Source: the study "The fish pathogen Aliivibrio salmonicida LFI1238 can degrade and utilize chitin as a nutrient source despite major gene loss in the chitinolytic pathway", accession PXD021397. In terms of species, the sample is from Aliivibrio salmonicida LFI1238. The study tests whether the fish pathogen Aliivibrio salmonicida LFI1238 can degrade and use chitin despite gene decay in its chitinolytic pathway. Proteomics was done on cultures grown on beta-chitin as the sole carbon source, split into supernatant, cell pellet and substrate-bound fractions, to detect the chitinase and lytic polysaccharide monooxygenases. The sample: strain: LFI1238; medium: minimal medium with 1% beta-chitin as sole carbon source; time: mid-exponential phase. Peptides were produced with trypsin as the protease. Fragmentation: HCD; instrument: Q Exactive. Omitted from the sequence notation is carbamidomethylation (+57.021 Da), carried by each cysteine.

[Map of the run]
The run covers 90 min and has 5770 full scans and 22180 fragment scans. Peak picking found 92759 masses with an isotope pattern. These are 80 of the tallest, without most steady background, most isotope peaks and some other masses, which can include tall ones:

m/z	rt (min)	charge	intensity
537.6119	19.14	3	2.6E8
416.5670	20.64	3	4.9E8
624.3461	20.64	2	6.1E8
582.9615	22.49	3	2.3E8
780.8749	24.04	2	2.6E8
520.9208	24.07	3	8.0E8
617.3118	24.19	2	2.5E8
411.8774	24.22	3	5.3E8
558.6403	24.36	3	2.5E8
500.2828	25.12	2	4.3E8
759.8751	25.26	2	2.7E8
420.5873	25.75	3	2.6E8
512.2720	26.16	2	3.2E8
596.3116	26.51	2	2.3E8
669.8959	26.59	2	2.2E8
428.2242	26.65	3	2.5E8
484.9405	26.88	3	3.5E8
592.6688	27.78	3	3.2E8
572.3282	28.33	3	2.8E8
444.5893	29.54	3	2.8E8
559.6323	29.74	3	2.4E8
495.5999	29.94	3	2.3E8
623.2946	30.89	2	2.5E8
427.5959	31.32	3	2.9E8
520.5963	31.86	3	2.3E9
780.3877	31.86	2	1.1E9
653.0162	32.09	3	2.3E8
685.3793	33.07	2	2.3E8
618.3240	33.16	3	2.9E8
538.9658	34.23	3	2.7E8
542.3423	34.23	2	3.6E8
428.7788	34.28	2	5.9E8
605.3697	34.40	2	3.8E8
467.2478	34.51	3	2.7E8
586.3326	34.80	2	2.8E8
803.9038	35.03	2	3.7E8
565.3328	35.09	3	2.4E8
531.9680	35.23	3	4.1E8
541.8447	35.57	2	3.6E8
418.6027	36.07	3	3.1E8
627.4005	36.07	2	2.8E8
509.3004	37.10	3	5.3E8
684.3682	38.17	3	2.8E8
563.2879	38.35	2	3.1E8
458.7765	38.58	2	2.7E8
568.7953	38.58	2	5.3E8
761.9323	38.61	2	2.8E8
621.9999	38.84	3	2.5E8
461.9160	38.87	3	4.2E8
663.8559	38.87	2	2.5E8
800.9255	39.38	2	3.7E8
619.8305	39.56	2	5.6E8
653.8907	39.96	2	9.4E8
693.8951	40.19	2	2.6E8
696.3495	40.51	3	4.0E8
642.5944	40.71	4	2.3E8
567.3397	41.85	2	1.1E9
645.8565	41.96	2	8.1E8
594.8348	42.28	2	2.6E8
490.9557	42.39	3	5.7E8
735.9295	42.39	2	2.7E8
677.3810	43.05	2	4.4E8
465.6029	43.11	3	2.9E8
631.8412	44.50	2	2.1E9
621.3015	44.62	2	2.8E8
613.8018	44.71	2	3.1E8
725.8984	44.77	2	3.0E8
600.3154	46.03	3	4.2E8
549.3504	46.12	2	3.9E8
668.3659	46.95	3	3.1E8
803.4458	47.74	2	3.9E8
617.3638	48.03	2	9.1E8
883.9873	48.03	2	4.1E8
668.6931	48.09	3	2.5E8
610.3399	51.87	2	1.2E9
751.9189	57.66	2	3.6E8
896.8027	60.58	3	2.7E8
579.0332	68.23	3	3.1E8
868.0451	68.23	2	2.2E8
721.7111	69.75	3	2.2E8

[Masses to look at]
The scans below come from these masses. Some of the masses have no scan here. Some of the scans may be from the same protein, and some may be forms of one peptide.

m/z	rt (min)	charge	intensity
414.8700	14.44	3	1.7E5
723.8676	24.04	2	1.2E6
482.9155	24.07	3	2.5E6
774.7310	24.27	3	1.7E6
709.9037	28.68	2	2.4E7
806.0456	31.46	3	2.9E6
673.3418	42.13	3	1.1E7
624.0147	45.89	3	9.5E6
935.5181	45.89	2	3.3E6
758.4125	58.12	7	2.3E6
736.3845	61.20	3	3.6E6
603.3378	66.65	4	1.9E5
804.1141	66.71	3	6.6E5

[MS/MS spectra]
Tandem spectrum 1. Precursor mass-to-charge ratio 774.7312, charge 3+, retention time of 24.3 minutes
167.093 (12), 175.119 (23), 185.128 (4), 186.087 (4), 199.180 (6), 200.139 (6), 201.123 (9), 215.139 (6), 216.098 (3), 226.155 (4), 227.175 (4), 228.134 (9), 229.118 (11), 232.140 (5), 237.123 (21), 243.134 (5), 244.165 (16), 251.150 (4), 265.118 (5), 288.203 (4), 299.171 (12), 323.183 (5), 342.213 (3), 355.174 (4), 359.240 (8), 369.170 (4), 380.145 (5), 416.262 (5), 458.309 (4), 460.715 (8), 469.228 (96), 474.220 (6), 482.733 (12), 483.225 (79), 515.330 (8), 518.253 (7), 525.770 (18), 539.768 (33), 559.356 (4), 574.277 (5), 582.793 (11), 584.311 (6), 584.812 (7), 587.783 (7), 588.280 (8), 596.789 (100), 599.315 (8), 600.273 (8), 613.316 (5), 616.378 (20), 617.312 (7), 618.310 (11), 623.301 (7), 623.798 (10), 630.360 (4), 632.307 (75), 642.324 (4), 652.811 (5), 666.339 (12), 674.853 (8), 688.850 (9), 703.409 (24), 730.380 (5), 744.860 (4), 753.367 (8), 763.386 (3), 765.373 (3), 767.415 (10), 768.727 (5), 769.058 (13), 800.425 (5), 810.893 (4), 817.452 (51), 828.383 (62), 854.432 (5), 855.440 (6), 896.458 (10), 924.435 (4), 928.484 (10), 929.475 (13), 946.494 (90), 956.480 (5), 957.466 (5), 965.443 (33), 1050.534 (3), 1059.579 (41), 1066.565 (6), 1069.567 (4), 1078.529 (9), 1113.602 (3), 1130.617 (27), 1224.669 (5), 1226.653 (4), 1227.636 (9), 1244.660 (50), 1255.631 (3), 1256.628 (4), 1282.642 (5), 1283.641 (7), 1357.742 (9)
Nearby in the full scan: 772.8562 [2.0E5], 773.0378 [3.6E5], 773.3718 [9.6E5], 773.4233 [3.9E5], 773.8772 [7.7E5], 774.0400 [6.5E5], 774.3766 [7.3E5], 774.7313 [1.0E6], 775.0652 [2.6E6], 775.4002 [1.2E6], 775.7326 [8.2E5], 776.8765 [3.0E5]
Best hit: VEVRDNDHLNAIENSGTVALR (high)
Protein: Phosphoribosylformylglycinamidine synthase (purL, B6EH08)
Matched peaks:
mz,ion
175.12,y1
185.13,int(AI)
186.09,int(NA)
200.14,int(LN-CO)
201.12,a2
215.14,int(IE-CO)
228.13,int(LN)
229.12,b2
243.13,int(IE)
251.15,int(HL)
288.20,y2
299.17,int(LNA)
342.21,y3-NH3
359.24,y3
458.31,y4
474.22,b8-H2O++
483.23,b8++
539.77,b9++
559.36,y5
587.78,b10-H2O++
588.28,b10-NH3++
596.79,b10++
599.32,b5
616.38,y6
623.30,b11-H2O++
623.80,b11-NH3++
632.31,b11++
688.85,b12++
703.41,y7
744.86,b13-NH3++
753.37,b13++
768.73,precursor-H2O+++
769.06,precursor-NH3+++
800.43,y8-NH3
817.45,y8
828.38,b7
924.44,b17-NH3++
928.48,y9-H2O
929.48,y9-NH3
946.49,y9
965.44,b8
1050.53,a9
1059.58,y10
1078.53,b9
1130.62,y11
1226.65,y12-H2O
1227.64,y12-NH3
1244.66,y12
1357.74,y13

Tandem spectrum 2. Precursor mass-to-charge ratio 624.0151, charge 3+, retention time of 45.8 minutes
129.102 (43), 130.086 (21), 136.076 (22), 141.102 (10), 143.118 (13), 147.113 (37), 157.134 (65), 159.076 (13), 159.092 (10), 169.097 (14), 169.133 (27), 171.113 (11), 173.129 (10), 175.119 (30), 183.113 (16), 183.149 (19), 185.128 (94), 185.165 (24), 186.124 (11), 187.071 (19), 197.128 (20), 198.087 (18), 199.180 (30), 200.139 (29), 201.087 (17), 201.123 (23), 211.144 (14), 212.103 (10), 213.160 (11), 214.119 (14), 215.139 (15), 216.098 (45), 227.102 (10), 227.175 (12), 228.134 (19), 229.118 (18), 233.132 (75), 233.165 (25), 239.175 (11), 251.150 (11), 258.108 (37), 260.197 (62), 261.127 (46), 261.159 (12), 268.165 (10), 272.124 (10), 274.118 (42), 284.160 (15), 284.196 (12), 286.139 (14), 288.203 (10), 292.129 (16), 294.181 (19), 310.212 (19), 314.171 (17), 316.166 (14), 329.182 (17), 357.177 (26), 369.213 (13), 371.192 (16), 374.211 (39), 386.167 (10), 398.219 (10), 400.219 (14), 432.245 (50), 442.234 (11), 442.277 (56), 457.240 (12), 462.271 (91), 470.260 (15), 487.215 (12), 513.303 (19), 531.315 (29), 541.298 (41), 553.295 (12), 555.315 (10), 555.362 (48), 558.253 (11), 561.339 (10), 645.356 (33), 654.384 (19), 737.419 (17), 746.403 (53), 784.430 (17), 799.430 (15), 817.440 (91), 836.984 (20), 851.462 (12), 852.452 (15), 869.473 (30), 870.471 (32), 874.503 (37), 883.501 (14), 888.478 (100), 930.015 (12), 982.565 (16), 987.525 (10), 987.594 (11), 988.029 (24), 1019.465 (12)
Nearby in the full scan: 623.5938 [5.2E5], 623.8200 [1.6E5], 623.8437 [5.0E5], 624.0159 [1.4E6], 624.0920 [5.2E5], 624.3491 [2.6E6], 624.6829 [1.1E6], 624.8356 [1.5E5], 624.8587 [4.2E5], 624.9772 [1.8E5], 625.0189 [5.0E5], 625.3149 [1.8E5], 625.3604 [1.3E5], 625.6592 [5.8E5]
Best hit: LAVGEAITNIAATNVGDIK (high)
Protein: Phosphoribosylformylglycinamidine synthase (purL, B6EH08)
Matched peaks:
mz,ion
129.10,y1-H2O
130.09,y1-NH3
147.11,y1
157.13,a2
185.13,b2
228.13,int(AVG)
258.11,int(GEA)
260.20,y2
272.12,int(VGD)
284.20,b3
286.14,int(VGE)
314.17,int(EAI)
329.18,int(ITN)
357.18,int(AVGE)
371.19,int(GEAI)
386.17,int(NVGD)
400.22,y8-H2O++
432.25,y4
470.26,b5
513.30,y5-H2O
531.32,y5
541.30,b6
645.36,y6
654.38,b7
737.42,b8-H2O
746.40,y7
799.43,y8-H2O
817.44,y8
851.46,b9-H2O
852.45,b9-NH3
869.47,b9
870.47,y9-H2O
888.48,y9
982.57,b10

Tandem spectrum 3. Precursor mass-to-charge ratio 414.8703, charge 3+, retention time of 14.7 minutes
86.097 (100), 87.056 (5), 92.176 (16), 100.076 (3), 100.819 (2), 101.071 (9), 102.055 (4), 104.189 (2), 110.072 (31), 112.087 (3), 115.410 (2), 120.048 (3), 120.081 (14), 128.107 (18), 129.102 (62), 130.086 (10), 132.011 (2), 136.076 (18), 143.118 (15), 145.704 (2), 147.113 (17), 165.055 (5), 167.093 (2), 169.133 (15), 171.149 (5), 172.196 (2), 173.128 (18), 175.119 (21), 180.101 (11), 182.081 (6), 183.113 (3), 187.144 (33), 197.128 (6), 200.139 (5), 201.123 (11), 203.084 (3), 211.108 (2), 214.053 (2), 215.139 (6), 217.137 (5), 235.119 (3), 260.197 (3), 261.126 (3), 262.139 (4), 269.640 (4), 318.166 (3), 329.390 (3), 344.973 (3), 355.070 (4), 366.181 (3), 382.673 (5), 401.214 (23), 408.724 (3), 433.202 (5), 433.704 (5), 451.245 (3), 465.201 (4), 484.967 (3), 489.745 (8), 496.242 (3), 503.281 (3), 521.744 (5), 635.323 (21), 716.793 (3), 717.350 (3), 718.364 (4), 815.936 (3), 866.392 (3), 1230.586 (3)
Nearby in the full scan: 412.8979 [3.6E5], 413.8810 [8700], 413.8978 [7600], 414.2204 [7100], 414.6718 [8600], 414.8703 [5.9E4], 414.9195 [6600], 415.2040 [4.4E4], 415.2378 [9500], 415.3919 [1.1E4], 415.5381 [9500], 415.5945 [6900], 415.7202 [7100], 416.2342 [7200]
Best hit: VTIM[Oxidation]M[Oxidation]PHPER (high)
Protein: Phosphoribosylformylglycinamidine synthase (purL, B6EH08)
Matched peaks:
mz,ion
86.10,L/I immonium
102.06,E immonium
110.07,H immonium
112.09,R-NH3 immonium
173.13,a2
175.12,y1
183.11,b2-H2O
201.12,b2
261.13,y4-NH3++
269.64,y4++
318.17,y5++
401.21,y3
433.20,y7-CH4SO++
433.70,y7-CH4SO++ isotope
465.20,y7++
489.75,y8-CH4SO++
521.74,y8++
635.32,y5
718.36,y6-CH4SO

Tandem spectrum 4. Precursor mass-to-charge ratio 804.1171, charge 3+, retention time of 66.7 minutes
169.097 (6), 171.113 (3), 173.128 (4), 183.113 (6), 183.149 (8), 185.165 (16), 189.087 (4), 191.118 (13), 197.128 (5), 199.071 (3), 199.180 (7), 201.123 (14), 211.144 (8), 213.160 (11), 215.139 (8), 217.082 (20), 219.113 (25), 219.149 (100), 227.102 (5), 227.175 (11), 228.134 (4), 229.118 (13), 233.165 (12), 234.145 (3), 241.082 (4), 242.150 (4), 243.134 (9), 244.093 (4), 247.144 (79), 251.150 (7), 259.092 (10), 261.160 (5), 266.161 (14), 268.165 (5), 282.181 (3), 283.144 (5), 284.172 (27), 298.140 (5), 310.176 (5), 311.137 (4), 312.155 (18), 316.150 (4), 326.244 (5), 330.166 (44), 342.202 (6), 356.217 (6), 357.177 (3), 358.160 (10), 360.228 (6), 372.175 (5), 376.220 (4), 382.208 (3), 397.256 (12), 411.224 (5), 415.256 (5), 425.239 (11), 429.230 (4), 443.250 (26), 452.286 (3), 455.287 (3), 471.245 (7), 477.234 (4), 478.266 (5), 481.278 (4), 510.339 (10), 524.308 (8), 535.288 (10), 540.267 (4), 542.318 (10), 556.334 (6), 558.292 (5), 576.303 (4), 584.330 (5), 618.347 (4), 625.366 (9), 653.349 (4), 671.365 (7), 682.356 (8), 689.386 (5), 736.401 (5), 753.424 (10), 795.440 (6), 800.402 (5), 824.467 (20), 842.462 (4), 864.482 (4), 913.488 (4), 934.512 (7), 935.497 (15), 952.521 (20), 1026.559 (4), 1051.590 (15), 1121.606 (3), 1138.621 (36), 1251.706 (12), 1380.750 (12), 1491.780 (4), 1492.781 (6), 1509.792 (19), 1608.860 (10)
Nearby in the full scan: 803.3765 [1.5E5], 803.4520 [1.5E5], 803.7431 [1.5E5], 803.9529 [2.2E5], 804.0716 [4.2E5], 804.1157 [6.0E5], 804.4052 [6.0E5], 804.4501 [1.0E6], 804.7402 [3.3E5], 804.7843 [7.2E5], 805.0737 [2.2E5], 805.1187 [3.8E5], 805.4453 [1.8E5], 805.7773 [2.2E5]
Best hit: VFISELLVEELSVQAQDIIHK (fairly high)
Protein: 2-oxoadipate dioxygenase/decarboxylase (VSAL_I2736, B6EML6)
Matched peaks:
mz,ion
173.13,int(IS-CO)
183.11,int(IS-H2O)
185.17,int(LV-CO)
189.09,int(SE-CO)
199.07,int(SE-H2O)
199.18,int(LL-CO)
201.12,int(IS)
213.16,int(LV)
215.14,int(EL-CO)
217.08,int(SE)
219.15,a2
227.18,int(LL)
228.13,int(VQ)
229.12,int(VE)
233.17,int(FI-CO)
241.08,int(EE-H2O)
243.13,int(EL)
244.09,int(QD)
247.14,b2
251.15,int(IH)
259.09,int(EE)
261.16,int(FI)
266.16,y2-H2O
284.17,y2
312.16,int(ISE-H2O)
326.24,int(LLV)
330.17,int(ISE)
342.20,int(LVE)
356.22,int(ELL)
357.18,int(QDI)
358.16,int(VEE)
360.23,b3
372.18,int(EEL)
397.26,y3
443.25,int(ISEL)
455.29,int(ELLV)
471.25,int(LVEE)
477.23,int(FISE)
510.34,y4
558.29,b5-H2O
576.30,b5
625.37,y5
689.39,b6
736.40,y6-NH3
753.42,y6
824.47,y7
934.51,y8-H2O
935.50,y8-NH3
952.52,y8
1051.59,y9
1138.62,y10
1251.71,y11
1380.75,y12
1491.78,y13-H2O
1492.78,y13-H2O isotope
1509.79,y13
1608.86,y14

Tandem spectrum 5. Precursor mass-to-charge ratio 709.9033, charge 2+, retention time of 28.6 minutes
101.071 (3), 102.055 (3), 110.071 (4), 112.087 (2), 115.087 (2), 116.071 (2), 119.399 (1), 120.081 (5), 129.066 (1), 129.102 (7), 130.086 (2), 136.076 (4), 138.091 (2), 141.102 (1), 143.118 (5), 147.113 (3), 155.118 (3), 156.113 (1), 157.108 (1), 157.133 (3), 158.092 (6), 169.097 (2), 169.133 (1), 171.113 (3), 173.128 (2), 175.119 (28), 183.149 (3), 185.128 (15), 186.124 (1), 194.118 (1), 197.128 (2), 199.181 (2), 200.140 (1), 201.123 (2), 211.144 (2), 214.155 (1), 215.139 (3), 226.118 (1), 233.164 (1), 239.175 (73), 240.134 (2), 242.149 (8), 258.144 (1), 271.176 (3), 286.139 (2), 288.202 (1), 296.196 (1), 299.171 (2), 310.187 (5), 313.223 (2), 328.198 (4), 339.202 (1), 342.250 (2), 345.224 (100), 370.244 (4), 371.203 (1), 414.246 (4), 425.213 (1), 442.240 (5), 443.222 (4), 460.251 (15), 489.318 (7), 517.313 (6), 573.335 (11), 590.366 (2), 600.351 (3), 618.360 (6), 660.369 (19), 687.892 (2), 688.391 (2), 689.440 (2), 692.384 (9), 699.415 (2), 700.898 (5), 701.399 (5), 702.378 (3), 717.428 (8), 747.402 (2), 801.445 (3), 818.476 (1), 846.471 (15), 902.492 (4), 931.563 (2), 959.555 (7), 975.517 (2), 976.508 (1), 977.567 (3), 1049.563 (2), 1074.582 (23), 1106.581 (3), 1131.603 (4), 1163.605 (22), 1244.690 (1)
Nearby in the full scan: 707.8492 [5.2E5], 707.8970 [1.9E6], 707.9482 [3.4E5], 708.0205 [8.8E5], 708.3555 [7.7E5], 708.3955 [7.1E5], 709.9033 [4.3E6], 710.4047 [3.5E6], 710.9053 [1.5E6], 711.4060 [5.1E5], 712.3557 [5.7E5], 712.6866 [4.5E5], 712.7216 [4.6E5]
Best hit: unknown

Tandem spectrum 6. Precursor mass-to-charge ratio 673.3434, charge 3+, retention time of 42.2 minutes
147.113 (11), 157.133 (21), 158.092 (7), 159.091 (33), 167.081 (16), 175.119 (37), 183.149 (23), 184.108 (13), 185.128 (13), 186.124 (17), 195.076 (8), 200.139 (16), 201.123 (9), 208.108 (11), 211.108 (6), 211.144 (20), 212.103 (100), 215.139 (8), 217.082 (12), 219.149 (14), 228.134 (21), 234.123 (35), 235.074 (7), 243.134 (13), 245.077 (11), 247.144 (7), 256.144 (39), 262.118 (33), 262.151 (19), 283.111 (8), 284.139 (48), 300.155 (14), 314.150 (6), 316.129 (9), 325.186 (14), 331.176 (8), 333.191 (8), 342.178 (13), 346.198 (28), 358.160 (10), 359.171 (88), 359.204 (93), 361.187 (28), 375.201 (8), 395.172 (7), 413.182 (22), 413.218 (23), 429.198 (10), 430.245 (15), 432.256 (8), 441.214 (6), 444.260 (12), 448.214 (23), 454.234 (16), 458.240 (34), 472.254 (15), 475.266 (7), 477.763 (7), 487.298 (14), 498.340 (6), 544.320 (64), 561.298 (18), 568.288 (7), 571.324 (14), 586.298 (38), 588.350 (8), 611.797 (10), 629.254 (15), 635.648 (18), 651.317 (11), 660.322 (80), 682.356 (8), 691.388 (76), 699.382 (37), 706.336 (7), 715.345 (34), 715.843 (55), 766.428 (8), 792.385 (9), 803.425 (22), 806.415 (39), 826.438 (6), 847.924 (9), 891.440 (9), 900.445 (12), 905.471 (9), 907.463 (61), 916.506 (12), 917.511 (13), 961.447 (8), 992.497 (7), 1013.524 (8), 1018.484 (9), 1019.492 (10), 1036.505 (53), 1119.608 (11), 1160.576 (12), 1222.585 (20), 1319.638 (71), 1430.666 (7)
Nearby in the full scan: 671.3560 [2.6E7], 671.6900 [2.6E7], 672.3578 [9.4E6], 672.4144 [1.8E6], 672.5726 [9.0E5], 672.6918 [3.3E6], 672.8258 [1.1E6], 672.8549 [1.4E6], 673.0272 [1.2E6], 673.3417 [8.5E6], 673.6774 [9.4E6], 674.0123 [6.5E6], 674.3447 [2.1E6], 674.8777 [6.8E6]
Best hit: IPNFVQPWETDFGKPSR (high)
Protein: Phosphoribosylformylglycinamidine synthase (purL, B6EH08)
Matched peaks:
mz,ion
158.09,y1-NH3
159.09,W immonium
175.12,y1
183.15,a2
184.11,int(PN-CO)
186.12,int(GK)
200.14,int(VQ-CO)
211.14,b2
212.10,int(PN)
217.08,int(TD)
219.15,int(FV-CO)
228.13,int(VQ)
234.12,int(NF-CO)
247.14,int(FV)
256.14,int(PW-CO)
262.12,int(NF)
262.15,y2
284.14,int(PW)
316.13,int(WE)
325.19,b3
333.19,int(FGK)
342.18,y3-NH3
346.20,y6++
359.17,int(PNF)
359.20,y3
361.19,int(NFV)
375.20,int(FVQ)
395.17,int(PWE-H2O)
413.18,int(PWE)
430.25,int(FGKP)
444.26,a4
454.23,y8++
458.24,int(PNFV)
472.25,b4
487.30,y4
544.32,y5
571.32,b5
586.30,int(PNFVQ)
611.80,y10++
629.25,int(PWETD)
635.65,y16+++
651.32,y11-H2O++
660.32,y11++
682.36,b6-NH3
691.39,y6
699.38,b6
715.35,y12-H2O++
715.84,y12-NH3++
806.42,y7
907.46,y8
1036.51,y9
1222.59,y10
1319.64,y11
1430.67,y12-NH3
Another precursor seems to contribute: ALDELEILGESR, charge 2, m/z 672.86; its peaks: b2 185.13, b3 300.16, b4 429.20, y4 448.21, y5 561.30, y7 803.43, y8 916.51, y10 1160.58

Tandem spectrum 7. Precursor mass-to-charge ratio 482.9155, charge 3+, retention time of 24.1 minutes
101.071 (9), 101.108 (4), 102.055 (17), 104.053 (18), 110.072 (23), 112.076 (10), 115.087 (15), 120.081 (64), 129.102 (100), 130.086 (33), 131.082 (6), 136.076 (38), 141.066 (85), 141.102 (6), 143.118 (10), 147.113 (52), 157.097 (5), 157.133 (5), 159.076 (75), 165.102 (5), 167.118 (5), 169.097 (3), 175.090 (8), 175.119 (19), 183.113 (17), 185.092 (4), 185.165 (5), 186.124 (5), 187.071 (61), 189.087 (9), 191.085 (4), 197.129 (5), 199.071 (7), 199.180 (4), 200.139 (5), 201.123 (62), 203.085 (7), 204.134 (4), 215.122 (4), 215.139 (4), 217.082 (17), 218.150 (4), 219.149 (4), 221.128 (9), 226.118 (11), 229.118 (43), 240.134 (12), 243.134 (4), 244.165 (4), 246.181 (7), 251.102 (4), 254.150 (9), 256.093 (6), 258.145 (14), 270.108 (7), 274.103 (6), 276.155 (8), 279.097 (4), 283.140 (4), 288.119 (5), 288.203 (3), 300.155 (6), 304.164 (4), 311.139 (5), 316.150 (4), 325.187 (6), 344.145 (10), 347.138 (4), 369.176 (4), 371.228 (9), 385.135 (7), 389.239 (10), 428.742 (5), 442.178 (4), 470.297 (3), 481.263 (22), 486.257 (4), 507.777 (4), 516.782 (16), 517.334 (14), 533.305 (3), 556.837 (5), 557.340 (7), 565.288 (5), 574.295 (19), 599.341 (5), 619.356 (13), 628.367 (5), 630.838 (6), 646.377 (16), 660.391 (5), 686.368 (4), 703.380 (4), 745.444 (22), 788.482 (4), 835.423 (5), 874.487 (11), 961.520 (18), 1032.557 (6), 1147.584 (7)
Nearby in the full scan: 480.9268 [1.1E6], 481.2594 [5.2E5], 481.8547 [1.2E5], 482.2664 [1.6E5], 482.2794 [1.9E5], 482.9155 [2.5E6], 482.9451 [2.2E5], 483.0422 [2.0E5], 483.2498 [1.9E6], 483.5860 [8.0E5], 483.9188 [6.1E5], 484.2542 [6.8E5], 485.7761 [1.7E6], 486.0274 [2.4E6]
Best hit: ADLDASEVEKLEK (high)
Protein: Phosphoribosylformylglycinamidine synthase (purL, B6EH08)
Matched peaks:
mz,ion
101.11,K immonium
102.06,E immonium
129.10,y1-H2O
130.09,y1-NH3
147.11,y1
159.08,a2
187.07,b2
256.09,int(DAS-H2O)
258.15,y2-H2O
270.11,int(ASE-H2O)
274.10,int(DAS)
276.16,y2
288.12,int(ASE)
300.16,b3
316.15,int(SEV)
344.15,int(DLD)
371.23,y3-H2O
389.24,y3
428.74,y7-H2O++
470.30,int(VEKL)
481.26,y8++
486.26,int(EVEK)
507.78,y9-H2O++
516.78,y9++
517.33,y4
565.29,y10-H2O++
574.30,y10++
628.37,y5-H2O
630.84,y11++
646.38,y5
745.44,y6
874.49,y7
961.52,y8
1032.56,y9
1147.58,y10

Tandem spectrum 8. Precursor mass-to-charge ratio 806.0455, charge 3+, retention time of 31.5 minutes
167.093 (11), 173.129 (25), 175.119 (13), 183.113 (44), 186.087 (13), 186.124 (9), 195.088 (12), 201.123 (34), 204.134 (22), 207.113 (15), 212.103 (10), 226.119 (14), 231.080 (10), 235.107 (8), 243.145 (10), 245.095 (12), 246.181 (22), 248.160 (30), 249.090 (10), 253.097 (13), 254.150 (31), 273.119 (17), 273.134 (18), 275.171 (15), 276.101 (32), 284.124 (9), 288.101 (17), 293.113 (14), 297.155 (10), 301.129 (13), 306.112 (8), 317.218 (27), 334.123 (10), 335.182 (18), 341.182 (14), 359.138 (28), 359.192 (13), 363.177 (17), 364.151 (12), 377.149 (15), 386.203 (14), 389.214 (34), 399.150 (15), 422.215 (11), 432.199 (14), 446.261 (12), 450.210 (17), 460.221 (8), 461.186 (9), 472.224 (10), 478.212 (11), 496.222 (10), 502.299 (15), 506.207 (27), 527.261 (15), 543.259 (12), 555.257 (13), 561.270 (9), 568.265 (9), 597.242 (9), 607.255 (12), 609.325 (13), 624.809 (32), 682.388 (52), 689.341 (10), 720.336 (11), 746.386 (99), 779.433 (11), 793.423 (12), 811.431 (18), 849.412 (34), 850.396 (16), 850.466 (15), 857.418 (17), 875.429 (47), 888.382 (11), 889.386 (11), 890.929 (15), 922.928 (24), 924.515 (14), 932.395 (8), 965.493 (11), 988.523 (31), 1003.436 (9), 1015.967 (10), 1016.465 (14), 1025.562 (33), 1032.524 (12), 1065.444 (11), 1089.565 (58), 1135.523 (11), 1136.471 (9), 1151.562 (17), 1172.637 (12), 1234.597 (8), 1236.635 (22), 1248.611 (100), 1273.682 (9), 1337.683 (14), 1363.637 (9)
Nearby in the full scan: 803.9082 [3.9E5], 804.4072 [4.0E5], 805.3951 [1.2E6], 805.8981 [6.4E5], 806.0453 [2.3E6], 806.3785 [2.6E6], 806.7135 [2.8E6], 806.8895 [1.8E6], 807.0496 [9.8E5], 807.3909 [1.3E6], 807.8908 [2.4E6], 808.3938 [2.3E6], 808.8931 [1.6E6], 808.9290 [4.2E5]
Best hit: LSANWM[Oxidation]SPAGHPGEDAGLYEAVK (high)
Protein: Phosphoribosylformylglycinamidine synthase (purL, B6EH08)
Matched peaks:
mz,ion
173.13,a2
183.11,b2-H2O
201.12,b2
226.12,int(PAG)
246.18,y2
254.15,b3-H2O
273.12,int(SAN)
284.12,int(PGE)
317.22,y3
363.18,int(PAGH)
364.15,int(YEA)
386.20,b4
399.15,int(PGED)
446.26,y4
555.26,b5-NH3
609.33,y5
624.81,y12++
779.43,y7
849.41,y17++
850.47,y8
890.93,y18-CH4SO++
922.93,y18++
965.49,y9
1015.97,y19++
1016.47,y19++ isotope
1135.52,b22++
1151.56,y11
1248.61,y12

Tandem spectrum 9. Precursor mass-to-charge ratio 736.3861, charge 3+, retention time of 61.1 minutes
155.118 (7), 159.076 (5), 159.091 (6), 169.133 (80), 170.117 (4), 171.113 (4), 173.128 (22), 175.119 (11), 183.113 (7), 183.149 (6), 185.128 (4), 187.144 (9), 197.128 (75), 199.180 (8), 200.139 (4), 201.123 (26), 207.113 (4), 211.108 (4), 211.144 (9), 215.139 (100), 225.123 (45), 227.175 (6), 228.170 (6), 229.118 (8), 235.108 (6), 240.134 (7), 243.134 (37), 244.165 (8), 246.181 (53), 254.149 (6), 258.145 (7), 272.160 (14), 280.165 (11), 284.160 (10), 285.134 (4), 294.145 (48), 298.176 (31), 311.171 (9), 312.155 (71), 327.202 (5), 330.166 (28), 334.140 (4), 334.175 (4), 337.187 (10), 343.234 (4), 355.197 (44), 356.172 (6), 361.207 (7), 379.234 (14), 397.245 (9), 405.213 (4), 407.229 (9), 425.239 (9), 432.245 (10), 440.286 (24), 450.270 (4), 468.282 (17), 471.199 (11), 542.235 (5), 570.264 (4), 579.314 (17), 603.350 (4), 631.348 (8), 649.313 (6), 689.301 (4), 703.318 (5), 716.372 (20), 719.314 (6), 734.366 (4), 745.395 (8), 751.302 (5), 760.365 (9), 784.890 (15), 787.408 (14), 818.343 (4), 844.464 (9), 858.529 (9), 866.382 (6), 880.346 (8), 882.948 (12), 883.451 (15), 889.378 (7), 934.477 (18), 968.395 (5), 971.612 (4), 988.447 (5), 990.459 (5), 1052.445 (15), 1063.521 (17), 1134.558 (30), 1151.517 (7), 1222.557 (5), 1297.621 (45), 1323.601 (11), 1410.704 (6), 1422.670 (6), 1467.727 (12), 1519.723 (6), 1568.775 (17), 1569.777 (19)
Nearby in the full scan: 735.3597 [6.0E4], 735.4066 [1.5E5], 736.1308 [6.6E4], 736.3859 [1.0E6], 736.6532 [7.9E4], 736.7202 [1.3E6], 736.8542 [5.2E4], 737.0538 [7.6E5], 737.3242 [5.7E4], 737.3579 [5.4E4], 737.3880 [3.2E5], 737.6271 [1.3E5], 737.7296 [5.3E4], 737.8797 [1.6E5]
Best hit: ELSLPVTGIYAEFAHFADVK (high)
Protein: Phosphoribosylformylglycinamidine synthase (purL, B6EH08)
Matched peaks:
mz,ion
159.08,int(TG)
169.13,int(PV-CO)
171.11,int(GI)
173.13,int(LS-CO)
183.11,int(LS-H2O)
183.15,int(LP-CO)
197.13,int(PV)
201.12,int(LS)
207.11,int(YA-CO)
211.14,int(LP)
215.14,a2
225.12,b2-H2O
228.17,y2-H2O
235.11,int(YA)
240.13,int(VTG-H2O)
243.13,b2
246.18,y2
254.15,int(TGI-H2O)
258.15,int(VTG)
272.16,int(TGI)
280.17,int(SLP-H2O)
285.13,int(HF)
298.18,int(SLP)
312.16,b3-H2O
330.17,b3
334.14,int(FAD)
334.18,int(GIY)
355.20,int(PVTG)
356.17,int(FAH)
361.21,y3
397.25,int(SLPV)
405.21,int(GIYA)
425.24,b4-H2O
432.25,y4
468.28,int(PVTGI)
471.20,int(HFAD)
579.31,y5
631.35,int(PVTGIY)
649.31,y11++
716.37,y6
734.37,y13++
784.89,y14++
787.41,y7
882.95,y16++
883.45,y16++ isotope
934.48,y8
1063.52,y9
1134.56,y10
1297.62,y11
1410.70,y12
1467.73,y13
1568.78,y14
1569.78,y14 isotope

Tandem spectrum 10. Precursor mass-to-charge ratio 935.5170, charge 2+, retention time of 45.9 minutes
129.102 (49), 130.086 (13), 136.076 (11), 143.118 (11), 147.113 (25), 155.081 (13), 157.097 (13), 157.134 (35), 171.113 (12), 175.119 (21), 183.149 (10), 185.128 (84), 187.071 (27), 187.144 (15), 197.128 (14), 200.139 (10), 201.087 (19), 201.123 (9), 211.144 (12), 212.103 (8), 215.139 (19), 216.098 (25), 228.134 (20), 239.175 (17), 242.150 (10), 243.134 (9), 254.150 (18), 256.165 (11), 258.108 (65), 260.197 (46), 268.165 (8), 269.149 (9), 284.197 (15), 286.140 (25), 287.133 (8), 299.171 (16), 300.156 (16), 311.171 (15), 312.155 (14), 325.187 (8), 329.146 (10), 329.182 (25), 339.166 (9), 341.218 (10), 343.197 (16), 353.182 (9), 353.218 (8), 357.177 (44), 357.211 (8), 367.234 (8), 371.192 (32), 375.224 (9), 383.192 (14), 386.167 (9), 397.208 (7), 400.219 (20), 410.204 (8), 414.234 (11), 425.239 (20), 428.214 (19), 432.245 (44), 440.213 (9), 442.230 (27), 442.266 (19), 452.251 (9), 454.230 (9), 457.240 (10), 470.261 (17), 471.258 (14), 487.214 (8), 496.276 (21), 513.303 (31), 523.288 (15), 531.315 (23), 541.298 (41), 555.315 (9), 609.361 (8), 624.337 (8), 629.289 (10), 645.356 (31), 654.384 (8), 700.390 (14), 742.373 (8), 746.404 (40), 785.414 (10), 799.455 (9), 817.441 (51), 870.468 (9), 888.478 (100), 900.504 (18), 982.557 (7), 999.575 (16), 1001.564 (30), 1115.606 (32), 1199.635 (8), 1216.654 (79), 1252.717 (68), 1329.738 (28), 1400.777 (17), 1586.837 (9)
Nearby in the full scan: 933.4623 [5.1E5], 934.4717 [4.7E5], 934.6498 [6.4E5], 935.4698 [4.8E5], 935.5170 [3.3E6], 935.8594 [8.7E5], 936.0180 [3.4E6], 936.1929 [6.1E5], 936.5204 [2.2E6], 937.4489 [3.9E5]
The same neutral mass as scan 2, in a different charge state and at about the same time. Recurring here: that scan's y1, y2, y4, y5, y6, y7, y8 and y9.
Best hit: LAVGEAITNIAATNVGDIK (high)
Protein: Phosphoribosylformylglycinamidine synthase (purL, B6EH08)
Matched peaks:
mz,ion
129.10,y1-H2O
130.09,y1-NH3
143.12,int(AV-CO)
147.11,y1
157.10,int(VG)
157.13,a2
171.11,int(AV)
185.13,b2
187.07,int(GE)
187.14,int(IT-CO)
197.13,int(IT-H2O)
200.14,int(NI-CO)
201.09,int(EA)
215.14,int(IT)
216.10,int(TN)
228.13,int(NI)
256.17,int(IAA)
258.11,int(GEA)
260.20,y2
284.20,b3
286.14,int(VGE)
287.13,int(ATN)
299.17,int(NIA)
311.17,int(ITN-H2O)
329.18,int(ITN)
341.22,b4
357.18,int(AVGE)
357.21,y3-H2O
371.19,int(GEAI)
375.22,y3
386.17,int(NVGD)
400.22,int(AITN)
414.23,y4-H2O
432.25,y4
442.27,a5
452.25,b5-H2O
470.26,b5
513.30,y5-H2O
523.29,b6-H2O
531.32,y5
541.30,b6
645.36,y6
654.38,b7
746.40,y7
785.41,y16-NH3++
817.44,y8
870.47,y9-H2O
888.48,y9
982.56,b10
1001.56,y10
1115.61,y11
1199.64,y12-NH3
1216.65,y12
1329.74,y13
1400.78,y14
1586.84,y16

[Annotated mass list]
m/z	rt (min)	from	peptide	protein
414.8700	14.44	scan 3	VTIM[Oxidation]M[Oxidation]PHPER	purL
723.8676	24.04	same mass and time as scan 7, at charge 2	ADLDASEVEKLEK	purL
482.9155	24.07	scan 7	ADLDASEVEKLEK	purL
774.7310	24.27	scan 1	VEVRDNDHLNAIENSGTVALR	purL
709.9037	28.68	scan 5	no label	-
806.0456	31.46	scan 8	LSANWM[Oxidation]SPAGHPGEDAGLYEAVK	purL
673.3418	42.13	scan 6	IPNFVQPWETDFGKPSR	purL
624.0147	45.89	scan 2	LAVGEAITNIAATNVGDIK	purL
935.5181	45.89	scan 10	LAVGEAITNIAATNVGDIK	purL
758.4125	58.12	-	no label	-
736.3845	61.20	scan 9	ELSLPVTGIYAEFAHFADVK	purL
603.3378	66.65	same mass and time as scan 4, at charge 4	VFISELLVEELSVQAQDIIHK	2-oxoadipate dioxygenase/decarboxylase (B6EML6)
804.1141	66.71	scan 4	VFISELLVEELSVQAQDIIHK	2-oxoadipate dioxygenase/decarboxylase (B6EML6)

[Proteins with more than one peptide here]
- Scans 1, 2, 3, 6, 7, 8, 9 and 10: 7 peptides of Phosphoribosylformylglycinamidine synthase (purL, B6EH08). These scans cover residues 24-56, 343-359, 715-733, 737-759, 1215-1235 and 1268-1277 of its 1309 residues.